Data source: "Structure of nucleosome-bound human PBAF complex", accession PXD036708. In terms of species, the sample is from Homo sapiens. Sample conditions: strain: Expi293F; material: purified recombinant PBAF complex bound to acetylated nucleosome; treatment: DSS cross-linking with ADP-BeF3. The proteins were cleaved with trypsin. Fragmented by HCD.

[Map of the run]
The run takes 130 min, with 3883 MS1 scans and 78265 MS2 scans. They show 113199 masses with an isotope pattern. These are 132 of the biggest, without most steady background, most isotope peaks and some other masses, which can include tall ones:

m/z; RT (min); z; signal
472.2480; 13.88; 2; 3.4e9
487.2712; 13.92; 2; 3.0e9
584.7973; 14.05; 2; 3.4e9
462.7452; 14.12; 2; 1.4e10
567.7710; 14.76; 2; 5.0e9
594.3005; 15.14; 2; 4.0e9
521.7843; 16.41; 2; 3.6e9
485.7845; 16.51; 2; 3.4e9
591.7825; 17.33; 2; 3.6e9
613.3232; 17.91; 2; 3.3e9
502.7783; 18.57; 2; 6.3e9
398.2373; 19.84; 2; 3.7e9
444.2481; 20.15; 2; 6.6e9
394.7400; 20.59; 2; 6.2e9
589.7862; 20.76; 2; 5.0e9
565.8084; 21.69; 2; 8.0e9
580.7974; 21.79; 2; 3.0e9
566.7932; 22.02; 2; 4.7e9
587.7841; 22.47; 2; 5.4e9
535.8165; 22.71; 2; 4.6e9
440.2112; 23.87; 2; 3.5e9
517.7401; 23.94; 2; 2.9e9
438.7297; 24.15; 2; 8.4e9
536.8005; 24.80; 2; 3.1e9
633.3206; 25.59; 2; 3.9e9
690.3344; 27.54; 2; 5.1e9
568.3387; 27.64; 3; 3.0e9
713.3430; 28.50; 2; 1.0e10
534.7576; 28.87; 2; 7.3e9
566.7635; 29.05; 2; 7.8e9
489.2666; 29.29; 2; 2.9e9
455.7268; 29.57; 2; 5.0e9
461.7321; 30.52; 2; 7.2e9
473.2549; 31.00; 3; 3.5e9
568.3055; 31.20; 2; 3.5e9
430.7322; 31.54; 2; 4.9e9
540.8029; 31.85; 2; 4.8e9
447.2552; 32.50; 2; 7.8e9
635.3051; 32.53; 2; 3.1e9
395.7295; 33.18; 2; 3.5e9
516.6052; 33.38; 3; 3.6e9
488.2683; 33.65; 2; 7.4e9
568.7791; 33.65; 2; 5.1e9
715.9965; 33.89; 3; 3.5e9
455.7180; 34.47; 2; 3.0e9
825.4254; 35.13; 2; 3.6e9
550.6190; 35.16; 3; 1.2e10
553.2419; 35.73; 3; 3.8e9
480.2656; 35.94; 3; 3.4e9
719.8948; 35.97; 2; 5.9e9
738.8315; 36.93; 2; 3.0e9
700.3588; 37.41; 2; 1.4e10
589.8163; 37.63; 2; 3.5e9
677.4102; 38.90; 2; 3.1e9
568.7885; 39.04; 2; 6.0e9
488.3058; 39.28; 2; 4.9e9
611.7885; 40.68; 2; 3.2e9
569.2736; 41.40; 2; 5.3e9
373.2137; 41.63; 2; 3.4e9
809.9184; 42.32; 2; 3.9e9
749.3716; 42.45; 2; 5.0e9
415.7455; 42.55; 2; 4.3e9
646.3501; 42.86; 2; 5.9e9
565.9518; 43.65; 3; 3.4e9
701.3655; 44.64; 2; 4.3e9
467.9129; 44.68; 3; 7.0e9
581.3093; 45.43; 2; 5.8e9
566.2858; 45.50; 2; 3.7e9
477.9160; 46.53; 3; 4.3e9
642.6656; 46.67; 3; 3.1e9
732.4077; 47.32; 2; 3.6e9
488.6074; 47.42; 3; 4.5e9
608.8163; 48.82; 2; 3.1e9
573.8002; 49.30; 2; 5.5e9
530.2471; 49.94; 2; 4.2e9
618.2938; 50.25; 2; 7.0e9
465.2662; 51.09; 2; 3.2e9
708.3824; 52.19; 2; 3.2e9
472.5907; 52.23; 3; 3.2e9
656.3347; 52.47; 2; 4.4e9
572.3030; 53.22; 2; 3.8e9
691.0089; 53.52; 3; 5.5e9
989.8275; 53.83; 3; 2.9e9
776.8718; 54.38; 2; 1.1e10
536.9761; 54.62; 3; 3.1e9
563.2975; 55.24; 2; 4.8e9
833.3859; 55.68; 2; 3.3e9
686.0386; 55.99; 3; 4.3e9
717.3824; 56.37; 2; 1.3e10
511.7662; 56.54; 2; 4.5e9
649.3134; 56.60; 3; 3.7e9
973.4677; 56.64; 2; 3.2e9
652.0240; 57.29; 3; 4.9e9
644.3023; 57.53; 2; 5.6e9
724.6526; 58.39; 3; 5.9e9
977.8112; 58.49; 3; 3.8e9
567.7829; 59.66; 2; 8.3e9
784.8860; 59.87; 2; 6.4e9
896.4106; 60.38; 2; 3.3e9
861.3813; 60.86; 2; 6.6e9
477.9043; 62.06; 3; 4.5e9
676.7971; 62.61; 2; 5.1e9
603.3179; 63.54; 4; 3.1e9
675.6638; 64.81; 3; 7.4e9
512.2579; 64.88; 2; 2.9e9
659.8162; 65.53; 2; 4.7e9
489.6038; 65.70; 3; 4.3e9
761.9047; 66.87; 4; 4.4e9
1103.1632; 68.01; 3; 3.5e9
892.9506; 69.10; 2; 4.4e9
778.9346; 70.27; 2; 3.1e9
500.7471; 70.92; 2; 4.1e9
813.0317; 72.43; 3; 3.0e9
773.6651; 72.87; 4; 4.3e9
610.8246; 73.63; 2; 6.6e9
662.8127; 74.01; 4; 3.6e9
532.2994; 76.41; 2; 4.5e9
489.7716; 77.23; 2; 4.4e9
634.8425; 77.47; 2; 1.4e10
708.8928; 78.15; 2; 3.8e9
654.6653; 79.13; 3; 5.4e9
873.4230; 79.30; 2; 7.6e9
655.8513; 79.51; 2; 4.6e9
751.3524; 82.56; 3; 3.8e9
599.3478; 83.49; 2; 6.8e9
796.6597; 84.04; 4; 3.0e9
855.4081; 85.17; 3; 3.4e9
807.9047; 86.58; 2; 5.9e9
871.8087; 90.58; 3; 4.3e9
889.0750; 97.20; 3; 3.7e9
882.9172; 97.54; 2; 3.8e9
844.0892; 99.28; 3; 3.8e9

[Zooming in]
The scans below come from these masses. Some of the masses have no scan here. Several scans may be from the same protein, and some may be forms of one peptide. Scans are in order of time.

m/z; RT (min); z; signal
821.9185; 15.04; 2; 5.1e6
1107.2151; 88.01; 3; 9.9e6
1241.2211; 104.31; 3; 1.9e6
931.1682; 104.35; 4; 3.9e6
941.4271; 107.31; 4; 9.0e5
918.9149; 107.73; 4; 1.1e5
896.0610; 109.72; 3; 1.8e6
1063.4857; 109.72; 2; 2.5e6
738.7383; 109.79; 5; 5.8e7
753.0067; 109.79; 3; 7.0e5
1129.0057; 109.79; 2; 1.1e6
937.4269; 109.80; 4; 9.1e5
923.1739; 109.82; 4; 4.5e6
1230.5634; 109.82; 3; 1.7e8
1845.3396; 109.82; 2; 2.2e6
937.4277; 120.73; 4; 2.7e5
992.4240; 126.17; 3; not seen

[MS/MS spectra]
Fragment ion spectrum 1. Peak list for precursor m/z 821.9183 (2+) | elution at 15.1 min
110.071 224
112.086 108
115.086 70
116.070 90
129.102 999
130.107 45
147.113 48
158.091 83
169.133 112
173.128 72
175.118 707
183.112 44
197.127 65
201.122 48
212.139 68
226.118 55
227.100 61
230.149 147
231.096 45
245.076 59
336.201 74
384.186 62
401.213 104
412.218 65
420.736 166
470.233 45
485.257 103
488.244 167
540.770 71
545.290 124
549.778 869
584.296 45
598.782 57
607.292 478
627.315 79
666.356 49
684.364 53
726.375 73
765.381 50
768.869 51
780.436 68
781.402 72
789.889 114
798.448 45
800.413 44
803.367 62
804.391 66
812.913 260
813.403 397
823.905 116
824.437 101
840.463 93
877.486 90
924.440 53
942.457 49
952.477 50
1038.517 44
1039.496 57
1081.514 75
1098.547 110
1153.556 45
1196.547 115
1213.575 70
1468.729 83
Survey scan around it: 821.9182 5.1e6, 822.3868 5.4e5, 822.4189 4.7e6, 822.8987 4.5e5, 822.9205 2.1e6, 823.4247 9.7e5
Assigned peaks: y9^2+ at 549.778, y1 at 175.118, y10^2+ at 607.292, prec-NH3^2+ at 813.403, prec-H2O^2+ at 812.913, y4 at 488.244, y7^2+ at 420.736, int(TK) at 230.149, b5 at 545.290, y10-NH3 at 1196.547, int(PV-CO) at 169.133, y9 at 1098.547, imm. R-NH3 at 112.086, y3 at 401.213, y8^2+ at 485.257, y7 at 840.463, y1-NH3 at 158.091, b13 at 1468.729, y5-NH3 at 627.315, y9-NH3 at 1081.514, a2 at 173.128, y9-H2O^2+ at 540.770, y10 at 1213.575, int(TK-H2O) at 212.139, int(PV) at 197.127, y3-NH3 at 384.186, b7 at 803.367, int(EP) at 227.100, int(N[Deamidated]E) at 245.076, y10-NH3^2+ at 598.782, y8-NH3 at 952.477, y13^2+ at 765.381, int(PVRSPE) at 666.356, b2 at 201.122, y4-H2O at 470.233, b2-H2O at 183.112
Best candidate: ISTKN[Deamidated]EEPVRSPER
Confidence in the match: firm
Close rivals: none found

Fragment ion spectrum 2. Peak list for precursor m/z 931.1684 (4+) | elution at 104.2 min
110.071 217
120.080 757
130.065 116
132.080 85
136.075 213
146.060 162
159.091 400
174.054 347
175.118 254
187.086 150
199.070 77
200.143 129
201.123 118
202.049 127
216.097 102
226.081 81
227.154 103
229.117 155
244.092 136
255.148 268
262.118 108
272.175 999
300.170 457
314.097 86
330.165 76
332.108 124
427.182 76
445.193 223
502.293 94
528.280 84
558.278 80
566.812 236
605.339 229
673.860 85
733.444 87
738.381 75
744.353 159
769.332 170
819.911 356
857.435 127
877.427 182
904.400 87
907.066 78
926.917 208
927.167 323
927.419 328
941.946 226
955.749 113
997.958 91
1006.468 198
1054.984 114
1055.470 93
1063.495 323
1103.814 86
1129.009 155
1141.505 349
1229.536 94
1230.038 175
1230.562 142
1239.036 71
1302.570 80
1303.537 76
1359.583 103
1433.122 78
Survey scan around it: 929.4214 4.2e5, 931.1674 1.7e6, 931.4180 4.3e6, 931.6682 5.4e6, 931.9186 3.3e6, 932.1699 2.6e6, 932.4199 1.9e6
Assigned peaks: a2 at 272.175, imm. F at 120.080, b2 at 300.170, imm. W at 159.091, y13^2+ at 819.911, y27^3+ at 1141.505, prec-NH3^4+ M+2 at 927.419, prec-NH3^4+ M+1 at 927.167, y17^2+ at 1063.495, y1 at 175.118, y9^2+ at 566.812, y5 at 605.339, y15^2+ at 941.946, int(LDTD) at 445.193, imm. Y at 136.075, prec-NH3^4+ at 926.917, y16^2+ at 1006.468, y14^2+ at 877.427, y19-NH3^2+ M+1 at 1230.038, b6 at 744.353, int(LD) at 229.117, y18^2+ at 1129.009, b10-NH3 at 1230.562, int(NE) at 244.092, b7 at 857.435, int(DTD) at 332.108, int(LD-CO) at 201.123, y17-NH3^2+ at 1054.984, y22^3+ at 955.749, int(FN) at 262.118, y21^2+ at 1359.583, int(NE-CO) at 216.097, y8^2+ at 502.293, y19-NH3^2+ at 1229.536, y16-NH3^2+ at 997.958, int(DTD-H2O) at 314.097, y26^3+ at 1103.814, y11^2+ at 673.860, b4 at 528.280, int(NE-H2O) at 226.081, y20^2+ at 1302.570, y22^2+ at 1433.122, int(LDT) at 330.165, y12^2+ at 738.381
Best candidate: WILDTDIFNEW[Dioxidation]MNEEDYEVDENRKPVSFR
Confidence in the match: good
Close rivals: none found

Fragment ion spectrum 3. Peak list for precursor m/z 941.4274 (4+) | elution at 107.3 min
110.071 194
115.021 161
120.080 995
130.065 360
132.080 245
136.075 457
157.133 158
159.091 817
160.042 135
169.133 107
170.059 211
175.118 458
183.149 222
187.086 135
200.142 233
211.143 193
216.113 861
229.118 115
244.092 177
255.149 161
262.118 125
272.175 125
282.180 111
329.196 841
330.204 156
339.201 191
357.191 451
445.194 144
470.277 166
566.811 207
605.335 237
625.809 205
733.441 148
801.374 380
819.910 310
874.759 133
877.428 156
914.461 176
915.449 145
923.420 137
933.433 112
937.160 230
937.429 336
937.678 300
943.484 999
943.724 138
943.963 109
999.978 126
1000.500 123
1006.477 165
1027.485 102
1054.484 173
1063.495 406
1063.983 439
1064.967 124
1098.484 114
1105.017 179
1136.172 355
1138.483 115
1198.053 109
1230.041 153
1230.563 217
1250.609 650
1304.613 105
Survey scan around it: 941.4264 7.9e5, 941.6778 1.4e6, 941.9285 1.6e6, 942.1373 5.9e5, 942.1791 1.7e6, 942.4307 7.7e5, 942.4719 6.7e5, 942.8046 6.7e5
Assigned peaks: imm. F at 120.080, a1 at 216.113, a2 at 329.196, imm. W at 159.091, y1 at 175.118, imm. Y at 136.075, b2 at 357.191, y17^2+ at 1063.495, b6 at 801.374, y27^3+ at 1136.172, y13^2+ at 819.910, y5 at 605.335, prec-NH3^4+ at 937.160, y9^2+ at 566.811, int(NE) at 244.092, b7 at 914.461, y17-H2O^2+ at 1054.484, b3 at 470.277, y16^2+ at 1006.477, y14^2+ at 877.428, y19^2+ at 1230.041, y6 at 733.441, int(LDTD) at 445.194, int(FN) at 262.118, int(LD) at 229.118, y26^3+ at 1098.484, y15-NH3^2+ at 933.433, y19-CH4SO^2+ at 1198.053, b10 at 1304.613
Best candidate: [Carbamidomethyl]-WILDTDIFNEWM[Oxidation]NEEDYEVDENRKPVSFR
Confidence in the match: speculative
Close rivals: none found

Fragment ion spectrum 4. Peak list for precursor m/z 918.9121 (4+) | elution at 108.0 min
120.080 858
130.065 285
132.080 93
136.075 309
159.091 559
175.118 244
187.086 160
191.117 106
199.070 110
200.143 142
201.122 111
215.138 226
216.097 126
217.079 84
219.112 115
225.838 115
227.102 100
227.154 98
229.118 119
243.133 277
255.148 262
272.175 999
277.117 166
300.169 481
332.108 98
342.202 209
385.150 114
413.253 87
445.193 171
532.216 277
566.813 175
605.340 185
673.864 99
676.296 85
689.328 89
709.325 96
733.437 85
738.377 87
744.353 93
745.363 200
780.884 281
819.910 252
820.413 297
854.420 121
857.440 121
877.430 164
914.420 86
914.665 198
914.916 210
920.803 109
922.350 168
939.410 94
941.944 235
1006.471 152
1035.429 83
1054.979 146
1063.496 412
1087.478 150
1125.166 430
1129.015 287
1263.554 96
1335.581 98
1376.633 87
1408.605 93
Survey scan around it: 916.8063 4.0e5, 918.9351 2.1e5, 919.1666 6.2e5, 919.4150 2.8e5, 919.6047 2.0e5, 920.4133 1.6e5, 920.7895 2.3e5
Relative to scan 2, this peptide measures about 49.03 Da lighter. Shared peaks include that scan's y11^2+, y12^2+, y13^2+, y14^2+, y15^2+, y16^2+, y17^2+ and y18^2+. Shifted by that mass, divided by the ion's charge: scan 2's y22^2+ to 1408.605, y22^3+ to 939.410, y26^3+ to 1087.478, y27^3+ to 1125.166.
Assigned peaks: a2 at 272.175, imm. F at 120.080, imm. W at 159.091, b2 at 300.169, y27^3+ at 1125.166, y17^2+ at 1063.496, imm. Y at 136.075, y13^2+ M+1 at 820.413, y18^2+ at 1129.015, y13^2+ at 819.910, y1 at 175.118, y15^2+ at 941.944, prec-NH3^4+ M+1 at 914.916, int(ILD) at 342.202, prec-NH3^4+ at 914.665, y5 at 605.340, y9^2+ at 566.813, int(LDTD) at 445.193, y14^2+ at 877.430, y16^2+ at 1006.471, y26^3+ at 1087.478, y17-NH3^2+ at 1054.979, b7 at 857.440, int(LD) at 229.118, int(LD-CO) at 201.122, int(DT-H2O) at 199.070, y11^2+ at 673.864, int(DTD) at 332.108, y17^3+ at 709.325, y22^3+ at 939.410, b6 at 744.353, y22^2+ at 1408.605, b3 at 413.253, y12^2+ at 738.377, prec-H2O^4+ at 914.420, y6 at 733.437, int(DT) at 217.079
Best candidate: WILDTDIFN[Ammonia-loss]EWMNEEDYEVDENRKPVSFR
Confidence in the match: fair
Close rivals: WILDTDIFNEWMN[Ammonia-loss]EEDYEVDENRKPVSFR [speculative]
Too few site-determining ions to place the modification firmly.

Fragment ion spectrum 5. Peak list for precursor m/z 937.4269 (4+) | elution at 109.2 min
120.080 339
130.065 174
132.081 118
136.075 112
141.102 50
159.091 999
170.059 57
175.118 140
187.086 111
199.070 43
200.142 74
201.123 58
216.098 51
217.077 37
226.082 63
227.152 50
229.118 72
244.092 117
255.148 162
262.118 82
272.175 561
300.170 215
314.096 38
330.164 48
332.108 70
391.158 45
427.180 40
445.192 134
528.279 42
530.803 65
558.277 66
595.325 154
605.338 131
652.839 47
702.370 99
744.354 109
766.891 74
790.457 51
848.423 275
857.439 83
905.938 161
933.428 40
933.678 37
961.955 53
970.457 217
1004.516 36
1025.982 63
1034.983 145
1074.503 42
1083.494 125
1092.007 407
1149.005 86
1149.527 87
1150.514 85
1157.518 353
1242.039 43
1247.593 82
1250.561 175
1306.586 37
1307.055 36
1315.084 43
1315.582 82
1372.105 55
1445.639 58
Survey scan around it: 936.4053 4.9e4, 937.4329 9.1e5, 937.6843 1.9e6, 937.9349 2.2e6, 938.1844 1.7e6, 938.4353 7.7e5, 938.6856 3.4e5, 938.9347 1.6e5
Against scan 2, the neutral mass is about 25.03 Da heavier. Shared peaks include that scan's b2, b4, b6, b7, y1 and y5. Shifted by that mass, divided by the ion's charge: scan 2's y20^2+ to 1315.084, y21^2+ to 1372.105, y22^2+ to 1445.639.
Assigned peaks: imm. W at 159.091, a2 at 272.175, y17^2+ at 1092.007, y18^2+ at 1157.518, imm. F at 120.080, y13^2+ at 848.423, y15^2+ at 970.457, b2 at 300.170, y19^2+ at 1250.561, y14^2+ at 905.938, y9^2+ at 595.325, y16^2+ at 1034.983, y1 at 175.118, int(LDTD) at 445.192, y5 at 605.338, y17-NH3^2+ at 1083.494, int(NE) at 244.092, imm. Y at 136.075, b6 at 744.354, y11^2+ at 702.370, y18-NH3^2+ at 1149.005, b7 at 857.439, b10 at 1247.593, y20^2+ M+1 at 1315.582, int(FN) at 262.118, y12^2+ at 766.891, int(LD) at 229.118, int(DTD) at 332.108, y8^2+ at 530.803, int(NE-H2O) at 226.082, y16-H2O^2+ at 1025.982, int(LD-CO) at 201.123, y22^2+ at 1445.639, y21^2+ at 1372.105, y15-NH3^2+ at 961.955, int(NE-CO) at 216.098, y6 at 790.457, int(LDT) at 330.164, y10^2+ at 652.839, int(FNE) at 391.158, y19-NH3^2+ at 1242.039, y20^2+ at 1315.084, b4 at 528.279, int(DTD-H2O) at 314.096, b8 at 1004.516
Best candidate: WILDTDIFNEWMNEEDYEVDENRK[Carbamidomethyl]PVSFR
Confidence in the match: good
Close rivals: none found

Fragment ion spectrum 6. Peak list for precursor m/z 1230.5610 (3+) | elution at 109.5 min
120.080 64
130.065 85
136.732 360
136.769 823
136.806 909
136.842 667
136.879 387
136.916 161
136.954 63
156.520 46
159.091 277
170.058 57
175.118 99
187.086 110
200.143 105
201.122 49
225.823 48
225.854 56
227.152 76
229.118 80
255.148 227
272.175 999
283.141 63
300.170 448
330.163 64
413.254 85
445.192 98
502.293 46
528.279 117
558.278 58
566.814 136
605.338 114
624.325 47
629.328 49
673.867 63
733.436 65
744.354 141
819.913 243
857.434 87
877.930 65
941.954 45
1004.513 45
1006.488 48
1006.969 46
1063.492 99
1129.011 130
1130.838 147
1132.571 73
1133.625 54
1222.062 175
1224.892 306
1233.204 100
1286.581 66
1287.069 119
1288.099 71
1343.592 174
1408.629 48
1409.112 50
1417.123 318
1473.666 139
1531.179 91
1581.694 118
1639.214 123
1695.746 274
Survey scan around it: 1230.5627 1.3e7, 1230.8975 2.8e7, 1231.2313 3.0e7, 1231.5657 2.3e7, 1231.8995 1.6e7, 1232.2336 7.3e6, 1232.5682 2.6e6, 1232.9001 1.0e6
Against scan 5, this peptide measures about 57.02 Da lighter. The peaks in common include scan 5's b2, b4, b6, b7, b8, y1 and y5. Shifted by that mass, divided by the ion's charge: scan 5's y6 to 733.436, y8^2+ to 502.293, y9^2+ to 566.814, y10^2+ to 624.325, y11^2+ to 673.867.
Assigned peaks: a2 at 272.175, b2 at 300.170, y22^2+ at 1417.123, prec-NH3^3+ at 1224.892, imm. W at 159.091, y27^2+ at 1695.746, y13^2+ at 819.913, y19^2+ at 1222.062, y21^2+ at 1343.592, y27^3+ at 1130.838, b6 at 744.354, y23^2+ at 1473.666, y9^2+ at 566.814, y18^2+ at 1129.011, y26^2+ at 1639.214, y25^2+ at 1581.694, b4 at 528.279, y5 at 605.338, y1 at 175.118, y17^2+ at 1063.492, int(LDTD) at 445.192, y24^2+ at 1531.179, b7 at 857.434, b3 at 413.254, int(LD) at 229.118, y20^2+ at 1286.581, y6 at 733.436, int(LDT) at 330.163, imm. F at 120.080, y11^2+ at 673.867, int(LD-CO) at 201.122, b5 at 629.328, y22-NH3^2+ at 1408.629, y10^2+ at 624.325, y8^2+ at 502.293, y15^2+ at 941.954, b8 at 1004.513
Best candidate: WILDTDIFNEWMNEEDYEVDENRKPVSFR
Confidence in the match: firm
Close rivals: none found

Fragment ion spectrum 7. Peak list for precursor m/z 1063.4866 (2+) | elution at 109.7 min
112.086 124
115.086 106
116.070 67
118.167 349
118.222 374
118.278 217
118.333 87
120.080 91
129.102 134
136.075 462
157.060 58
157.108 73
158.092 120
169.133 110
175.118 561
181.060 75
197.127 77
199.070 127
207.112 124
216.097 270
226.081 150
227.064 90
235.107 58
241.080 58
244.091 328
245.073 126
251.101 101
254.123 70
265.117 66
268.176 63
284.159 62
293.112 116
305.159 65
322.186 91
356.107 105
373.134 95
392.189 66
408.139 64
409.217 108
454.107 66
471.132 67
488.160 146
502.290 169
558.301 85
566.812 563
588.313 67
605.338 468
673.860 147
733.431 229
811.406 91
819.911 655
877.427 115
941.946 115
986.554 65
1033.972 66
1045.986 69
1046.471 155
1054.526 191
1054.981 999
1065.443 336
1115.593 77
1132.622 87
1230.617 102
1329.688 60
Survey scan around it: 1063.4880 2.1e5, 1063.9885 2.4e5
Against scan 6, the neutral mass is about 1563.70 Da lighter. Recurring here: that scan's y1, y5, y6, y8^2+, y9^2+, y11^2+, y13^2+ and y15^2+.
Assigned peaks: prec-NH3^2+ at 1054.981, y13^2+ at 819.911, y9^2+ at 566.812, y1 at 175.118, y5 at 605.338, imm. Y at 136.075, b2 at 244.091, a2 at 216.097, y6 at 733.431, y8^2+ at 502.290, b2-H2O at 226.081, y11^2+ at 673.860, b4 at 488.160, int(ED) at 245.073, imm. R-NH3 at 112.086, int(SF-CO) at 207.112, y1-NH3 at 158.092, int(YE) at 293.112, y14^2+ at 877.427, y15^2+ at 941.946, int(PV-CO) at 169.133, y3 at 409.217, b3-NH3 at 356.107, y10-NH3 at 1230.617, b3 at 373.134, imm. F at 120.080, y2 at 322.186, b2-NH3 at 227.064, y9 at 1132.622, y9-NH3^2+ at 558.301, y9-NH3 at 1115.593, int(PV) at 197.127, y1-H2O at 157.108, y5-NH3 at 588.313, b4-NH3 at 471.132, int(YE-CO) at 265.117, y3-NH3 at 392.189, y2-NH3 at 305.159, y8-NH3 at 986.554, int(EDY) at 408.139, int(PVS) at 284.159, y11-NH3 at 1329.688, int(SF) at 235.107
Best candidate: NEEDYEVDENRKPVSFR
Confidence in the match: firm
Close rivals: none found

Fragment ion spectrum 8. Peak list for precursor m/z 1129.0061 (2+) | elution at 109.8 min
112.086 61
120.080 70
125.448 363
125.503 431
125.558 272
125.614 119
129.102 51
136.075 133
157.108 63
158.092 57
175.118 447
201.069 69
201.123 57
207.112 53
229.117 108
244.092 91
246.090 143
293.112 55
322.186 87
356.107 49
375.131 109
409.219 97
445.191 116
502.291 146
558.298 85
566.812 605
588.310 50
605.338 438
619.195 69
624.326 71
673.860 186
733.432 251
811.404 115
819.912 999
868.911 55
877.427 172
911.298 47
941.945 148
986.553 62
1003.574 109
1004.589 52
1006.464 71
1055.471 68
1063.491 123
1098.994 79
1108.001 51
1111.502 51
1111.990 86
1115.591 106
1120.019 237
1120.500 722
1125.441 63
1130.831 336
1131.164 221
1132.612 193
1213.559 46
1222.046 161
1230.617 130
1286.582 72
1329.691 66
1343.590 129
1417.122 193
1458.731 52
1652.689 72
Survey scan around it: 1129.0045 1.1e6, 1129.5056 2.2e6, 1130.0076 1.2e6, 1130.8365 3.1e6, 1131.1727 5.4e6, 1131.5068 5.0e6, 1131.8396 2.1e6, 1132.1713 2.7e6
Against scan 7, the neutral mass is about 131.04 Da heavier. Recurring here: scan 7's y5, y6, y9, y9^2+, y11^2+, y13^2+, y14^2+ and y15^2+. Shifted by that mass: that scan's b2 to 375.131 (b3 here), b4 to 619.195 (b5 here).
Assigned peaks: y13^2+ at 819.912, prec-NH3^2+ at 1120.500, y9^2+ at 566.812, y1 at 175.118, y5 at 605.338, y6 at 733.432, y9 at 1132.612, y11^2+ at 673.860, y14^2+ at 877.427, y15^2+ at 941.945, b2 at 246.090, imm. Y at 136.075, y10-NH3 at 1230.617, y17^2+ at 1063.491, y13-NH3^2+ at 811.404, b3 at 375.131, y8 at 1003.574, int(EV) at 229.117, y9-NH3 at 1115.591, y3 at 409.219, int(NE) at 244.092, y2 at 322.186, y9-NH3^2+ at 558.298, b13 at 1652.689, y10^2+ at 624.326, y16^2+ at 1006.464, imm. F at 120.080, b5 at 619.195, y11-NH3 at 1329.691, y1-H2O at 157.108, y8-NH3 at 986.553, imm. R-NH3 at 112.086, y1-NH3 at 158.092, int(EV-CO) at 201.123, int(YE) at 293.112, y14-NH3^2+ at 868.911, y12-NH3 at 1458.731, y5-NH3 at 588.310, b7 at 911.298
Best candidate: MNEEDYEVDENRKPVSFR
Confidence in the match: firm
Close rivals: none found

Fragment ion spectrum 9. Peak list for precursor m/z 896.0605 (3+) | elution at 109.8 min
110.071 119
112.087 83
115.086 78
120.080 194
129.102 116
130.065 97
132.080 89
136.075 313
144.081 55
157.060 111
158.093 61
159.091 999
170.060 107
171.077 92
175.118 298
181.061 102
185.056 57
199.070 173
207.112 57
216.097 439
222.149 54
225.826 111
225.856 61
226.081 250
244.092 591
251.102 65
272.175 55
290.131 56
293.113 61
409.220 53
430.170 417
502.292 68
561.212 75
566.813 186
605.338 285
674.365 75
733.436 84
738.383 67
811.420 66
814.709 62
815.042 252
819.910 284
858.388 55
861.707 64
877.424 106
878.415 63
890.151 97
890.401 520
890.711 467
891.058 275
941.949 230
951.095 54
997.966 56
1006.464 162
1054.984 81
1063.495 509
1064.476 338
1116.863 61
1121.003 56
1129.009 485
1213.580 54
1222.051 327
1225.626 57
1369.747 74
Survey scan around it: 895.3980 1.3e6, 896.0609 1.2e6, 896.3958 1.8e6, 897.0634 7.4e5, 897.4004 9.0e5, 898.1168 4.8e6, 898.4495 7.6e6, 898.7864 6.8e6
Compared with scan 8, this peptide measures about 429.16 Da heavier. Recurring here: scan 8's y5, y6, y9^2+, y13^2+, y14^2+, y15^2+, y16^2+ and y17^2+.
Assigned peaks: imm. W at 159.091, b2 at 244.092, y17^2+ at 1063.495, y18^2+ at 1129.009, a2 at 216.097, b3 at 430.170, y19^2+ at 1222.051, imm. Y at 136.075, y1 at 175.118, y5 at 605.338, y13^2+ at 819.910, b2-H2O at 226.081, y15^2+ at 941.949, imm. F at 120.080, y9^2+ at 566.813, y16^2+ at 1006.464, y14^2+ at 877.424, y6 at 733.436, imm. R-NH3 at 112.087, y17-NH3^2+ at 1054.984, b4 at 561.212, y8^2+ at 502.292, y12^2+ at 738.383, int(YE) at 293.113, y1-NH3 at 158.093, y16-NH3^2+ at 997.966, y3 at 409.220
Best candidate: NEWMNEEDYEVDENRKPVSFR
Confidence in the match: firm
Close rivals: none found

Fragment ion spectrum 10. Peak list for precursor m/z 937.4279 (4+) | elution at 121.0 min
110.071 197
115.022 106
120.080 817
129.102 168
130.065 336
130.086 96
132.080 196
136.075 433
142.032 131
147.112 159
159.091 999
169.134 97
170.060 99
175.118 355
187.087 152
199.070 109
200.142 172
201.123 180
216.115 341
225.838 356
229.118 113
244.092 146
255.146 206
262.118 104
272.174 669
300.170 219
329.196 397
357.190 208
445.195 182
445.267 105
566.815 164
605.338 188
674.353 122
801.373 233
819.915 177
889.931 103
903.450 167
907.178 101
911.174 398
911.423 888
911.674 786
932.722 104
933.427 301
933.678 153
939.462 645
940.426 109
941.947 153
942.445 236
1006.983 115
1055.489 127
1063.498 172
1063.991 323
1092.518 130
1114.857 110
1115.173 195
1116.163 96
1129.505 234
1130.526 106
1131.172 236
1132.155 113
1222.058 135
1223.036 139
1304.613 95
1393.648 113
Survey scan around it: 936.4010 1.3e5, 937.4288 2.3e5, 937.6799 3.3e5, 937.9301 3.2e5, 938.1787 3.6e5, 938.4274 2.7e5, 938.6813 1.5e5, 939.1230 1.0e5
Assigned peaks: imm. W at 159.091, imm. F at 120.080, imm. Y at 136.075, a2 at 329.196, y1 at 175.118, a1 at 216.115, y17^2+ M+1 at 1063.991, y15-NH3^2+ at 933.427, y15^2+ M+1 at 942.445, b6 at 801.373, b2 at 357.190, y5 at 605.338, y13^2+ at 819.915, y17^2+ at 1063.498, y9^2+ at 566.815, y15^2+ at 941.947, y19^2+ at 1222.058, y7^2+ at 445.267, b10 at 1304.613
Best candidate: [Carbamidomethyl]-WILDTDIFNEWMNEEDYEVDENRKPVSFR
Confidence in the match: speculative
Close rivals: WILD[Carbamidomethyl]TDIFNEWMNEEDYEVDENRKPVSFR [speculative]; WILDTD[Carbamidomethyl]IFNEWMNEEDYEVDENRKPVSFR [speculative]
Too few site-determining ions to place the modification firmly.

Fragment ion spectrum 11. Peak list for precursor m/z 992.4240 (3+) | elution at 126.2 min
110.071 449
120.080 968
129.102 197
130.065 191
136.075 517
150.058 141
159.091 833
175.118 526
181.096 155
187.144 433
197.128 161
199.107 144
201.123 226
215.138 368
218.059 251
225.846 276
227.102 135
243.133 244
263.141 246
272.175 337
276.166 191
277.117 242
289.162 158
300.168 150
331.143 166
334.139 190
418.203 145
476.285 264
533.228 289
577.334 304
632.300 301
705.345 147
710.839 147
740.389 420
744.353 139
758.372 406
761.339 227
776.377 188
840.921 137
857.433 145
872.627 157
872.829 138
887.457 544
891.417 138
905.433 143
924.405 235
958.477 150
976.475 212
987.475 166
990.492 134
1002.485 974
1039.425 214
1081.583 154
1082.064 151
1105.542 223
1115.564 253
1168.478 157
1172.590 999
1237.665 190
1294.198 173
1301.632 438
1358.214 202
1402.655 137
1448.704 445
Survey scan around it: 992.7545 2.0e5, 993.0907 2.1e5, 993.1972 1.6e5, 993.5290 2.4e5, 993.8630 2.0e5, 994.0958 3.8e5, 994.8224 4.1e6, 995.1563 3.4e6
Against scan 6, the neutral mass is about 714.41 Da lighter. The peaks in common include scan 6's b2, b6, b7 and y1.
Assigned peaks: imm. F at 120.080, imm. W at 159.091, y1 at 175.118, imm. Y at 136.075, a2 at 272.175, y5 at 632.300, y4 at 533.228, y7 at 924.405, y6 at 761.339, y8 at 1039.425, y2 at 289.162, y9 at 1168.478, b2 at 300.168, y3 at 418.203, b7 at 857.433, b6 at 744.353
Best candidate: WILDTDIFNEWMNEEDYEVDENR
Confidence in the match: firm
Close rivals: none found

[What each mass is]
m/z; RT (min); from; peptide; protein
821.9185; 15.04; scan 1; ISTKN[Deamidated]EEPVRSPER; SMARCC1
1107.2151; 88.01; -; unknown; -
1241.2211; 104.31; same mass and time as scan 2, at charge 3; WILDTDIFNEW[Dioxidation]MNEEDYEVDENRKPVSFR; SMARCC1
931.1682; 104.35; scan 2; WILDTDIFNEW[Dioxidation]MNEEDYEVDENRKPVSFR; SMARCC1
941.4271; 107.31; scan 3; [Carbamidomethyl]-WILDTDIFNEWM[Oxidation]NEEDYEVDENRKPVSFR (only a guess); SMARCC1, if the peptide is right
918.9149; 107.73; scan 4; WILDTDIFN[Ammonia-loss]EWMNEEDYEVDENRKPVSFR (uncertain); SMARCC1, if the peptide is right
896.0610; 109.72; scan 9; NEWMNEEDYEVDENRKPVSFR; SMARCC1
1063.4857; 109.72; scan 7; NEEDYEVDENRKPVSFR; SMARCC1
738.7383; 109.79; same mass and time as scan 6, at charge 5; WILDTDIFNEWMNEEDYEVDENRKPVSFR; SMARCC1
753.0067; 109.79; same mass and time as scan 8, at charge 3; MNEEDYEVDENRKPVSFR; SMARCC1
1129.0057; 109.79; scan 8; MNEEDYEVDENRKPVSFR; SMARCC1
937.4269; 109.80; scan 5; WILDTDIFNEWMNEEDYEVDENRK[Carbamidomethyl]PVSFR; SMARCC1
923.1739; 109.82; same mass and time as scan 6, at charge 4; WILDTDIFNEWMNEEDYEVDENRKPVSFR; SMARCC1
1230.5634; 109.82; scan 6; WILDTDIFNEWMNEEDYEVDENRKPVSFR; SMARCC1
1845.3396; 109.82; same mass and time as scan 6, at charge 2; WILDTDIFNEWMNEEDYEVDENRKPVSFR; SMARCC1
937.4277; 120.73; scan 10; [Carbamidomethyl]-WILDTDIFNEWMNEEDYEVDENRKPVSFR (only a guess); SMARCC1, if the peptide is right
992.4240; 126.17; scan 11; WILDTDIFNEWMNEEDYEVDENR; SMARCC1

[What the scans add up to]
- Scans 1, 2, 5, 6, 7, 8, 9 and 11: 6 peptides of SWI/SNF complex subunit SMARCC1 (SMARCC1, Q92922). These scans cover residues 269-297 and 300-313 of its 1105 residues. Scans 3, 4 and 10 may belong here too.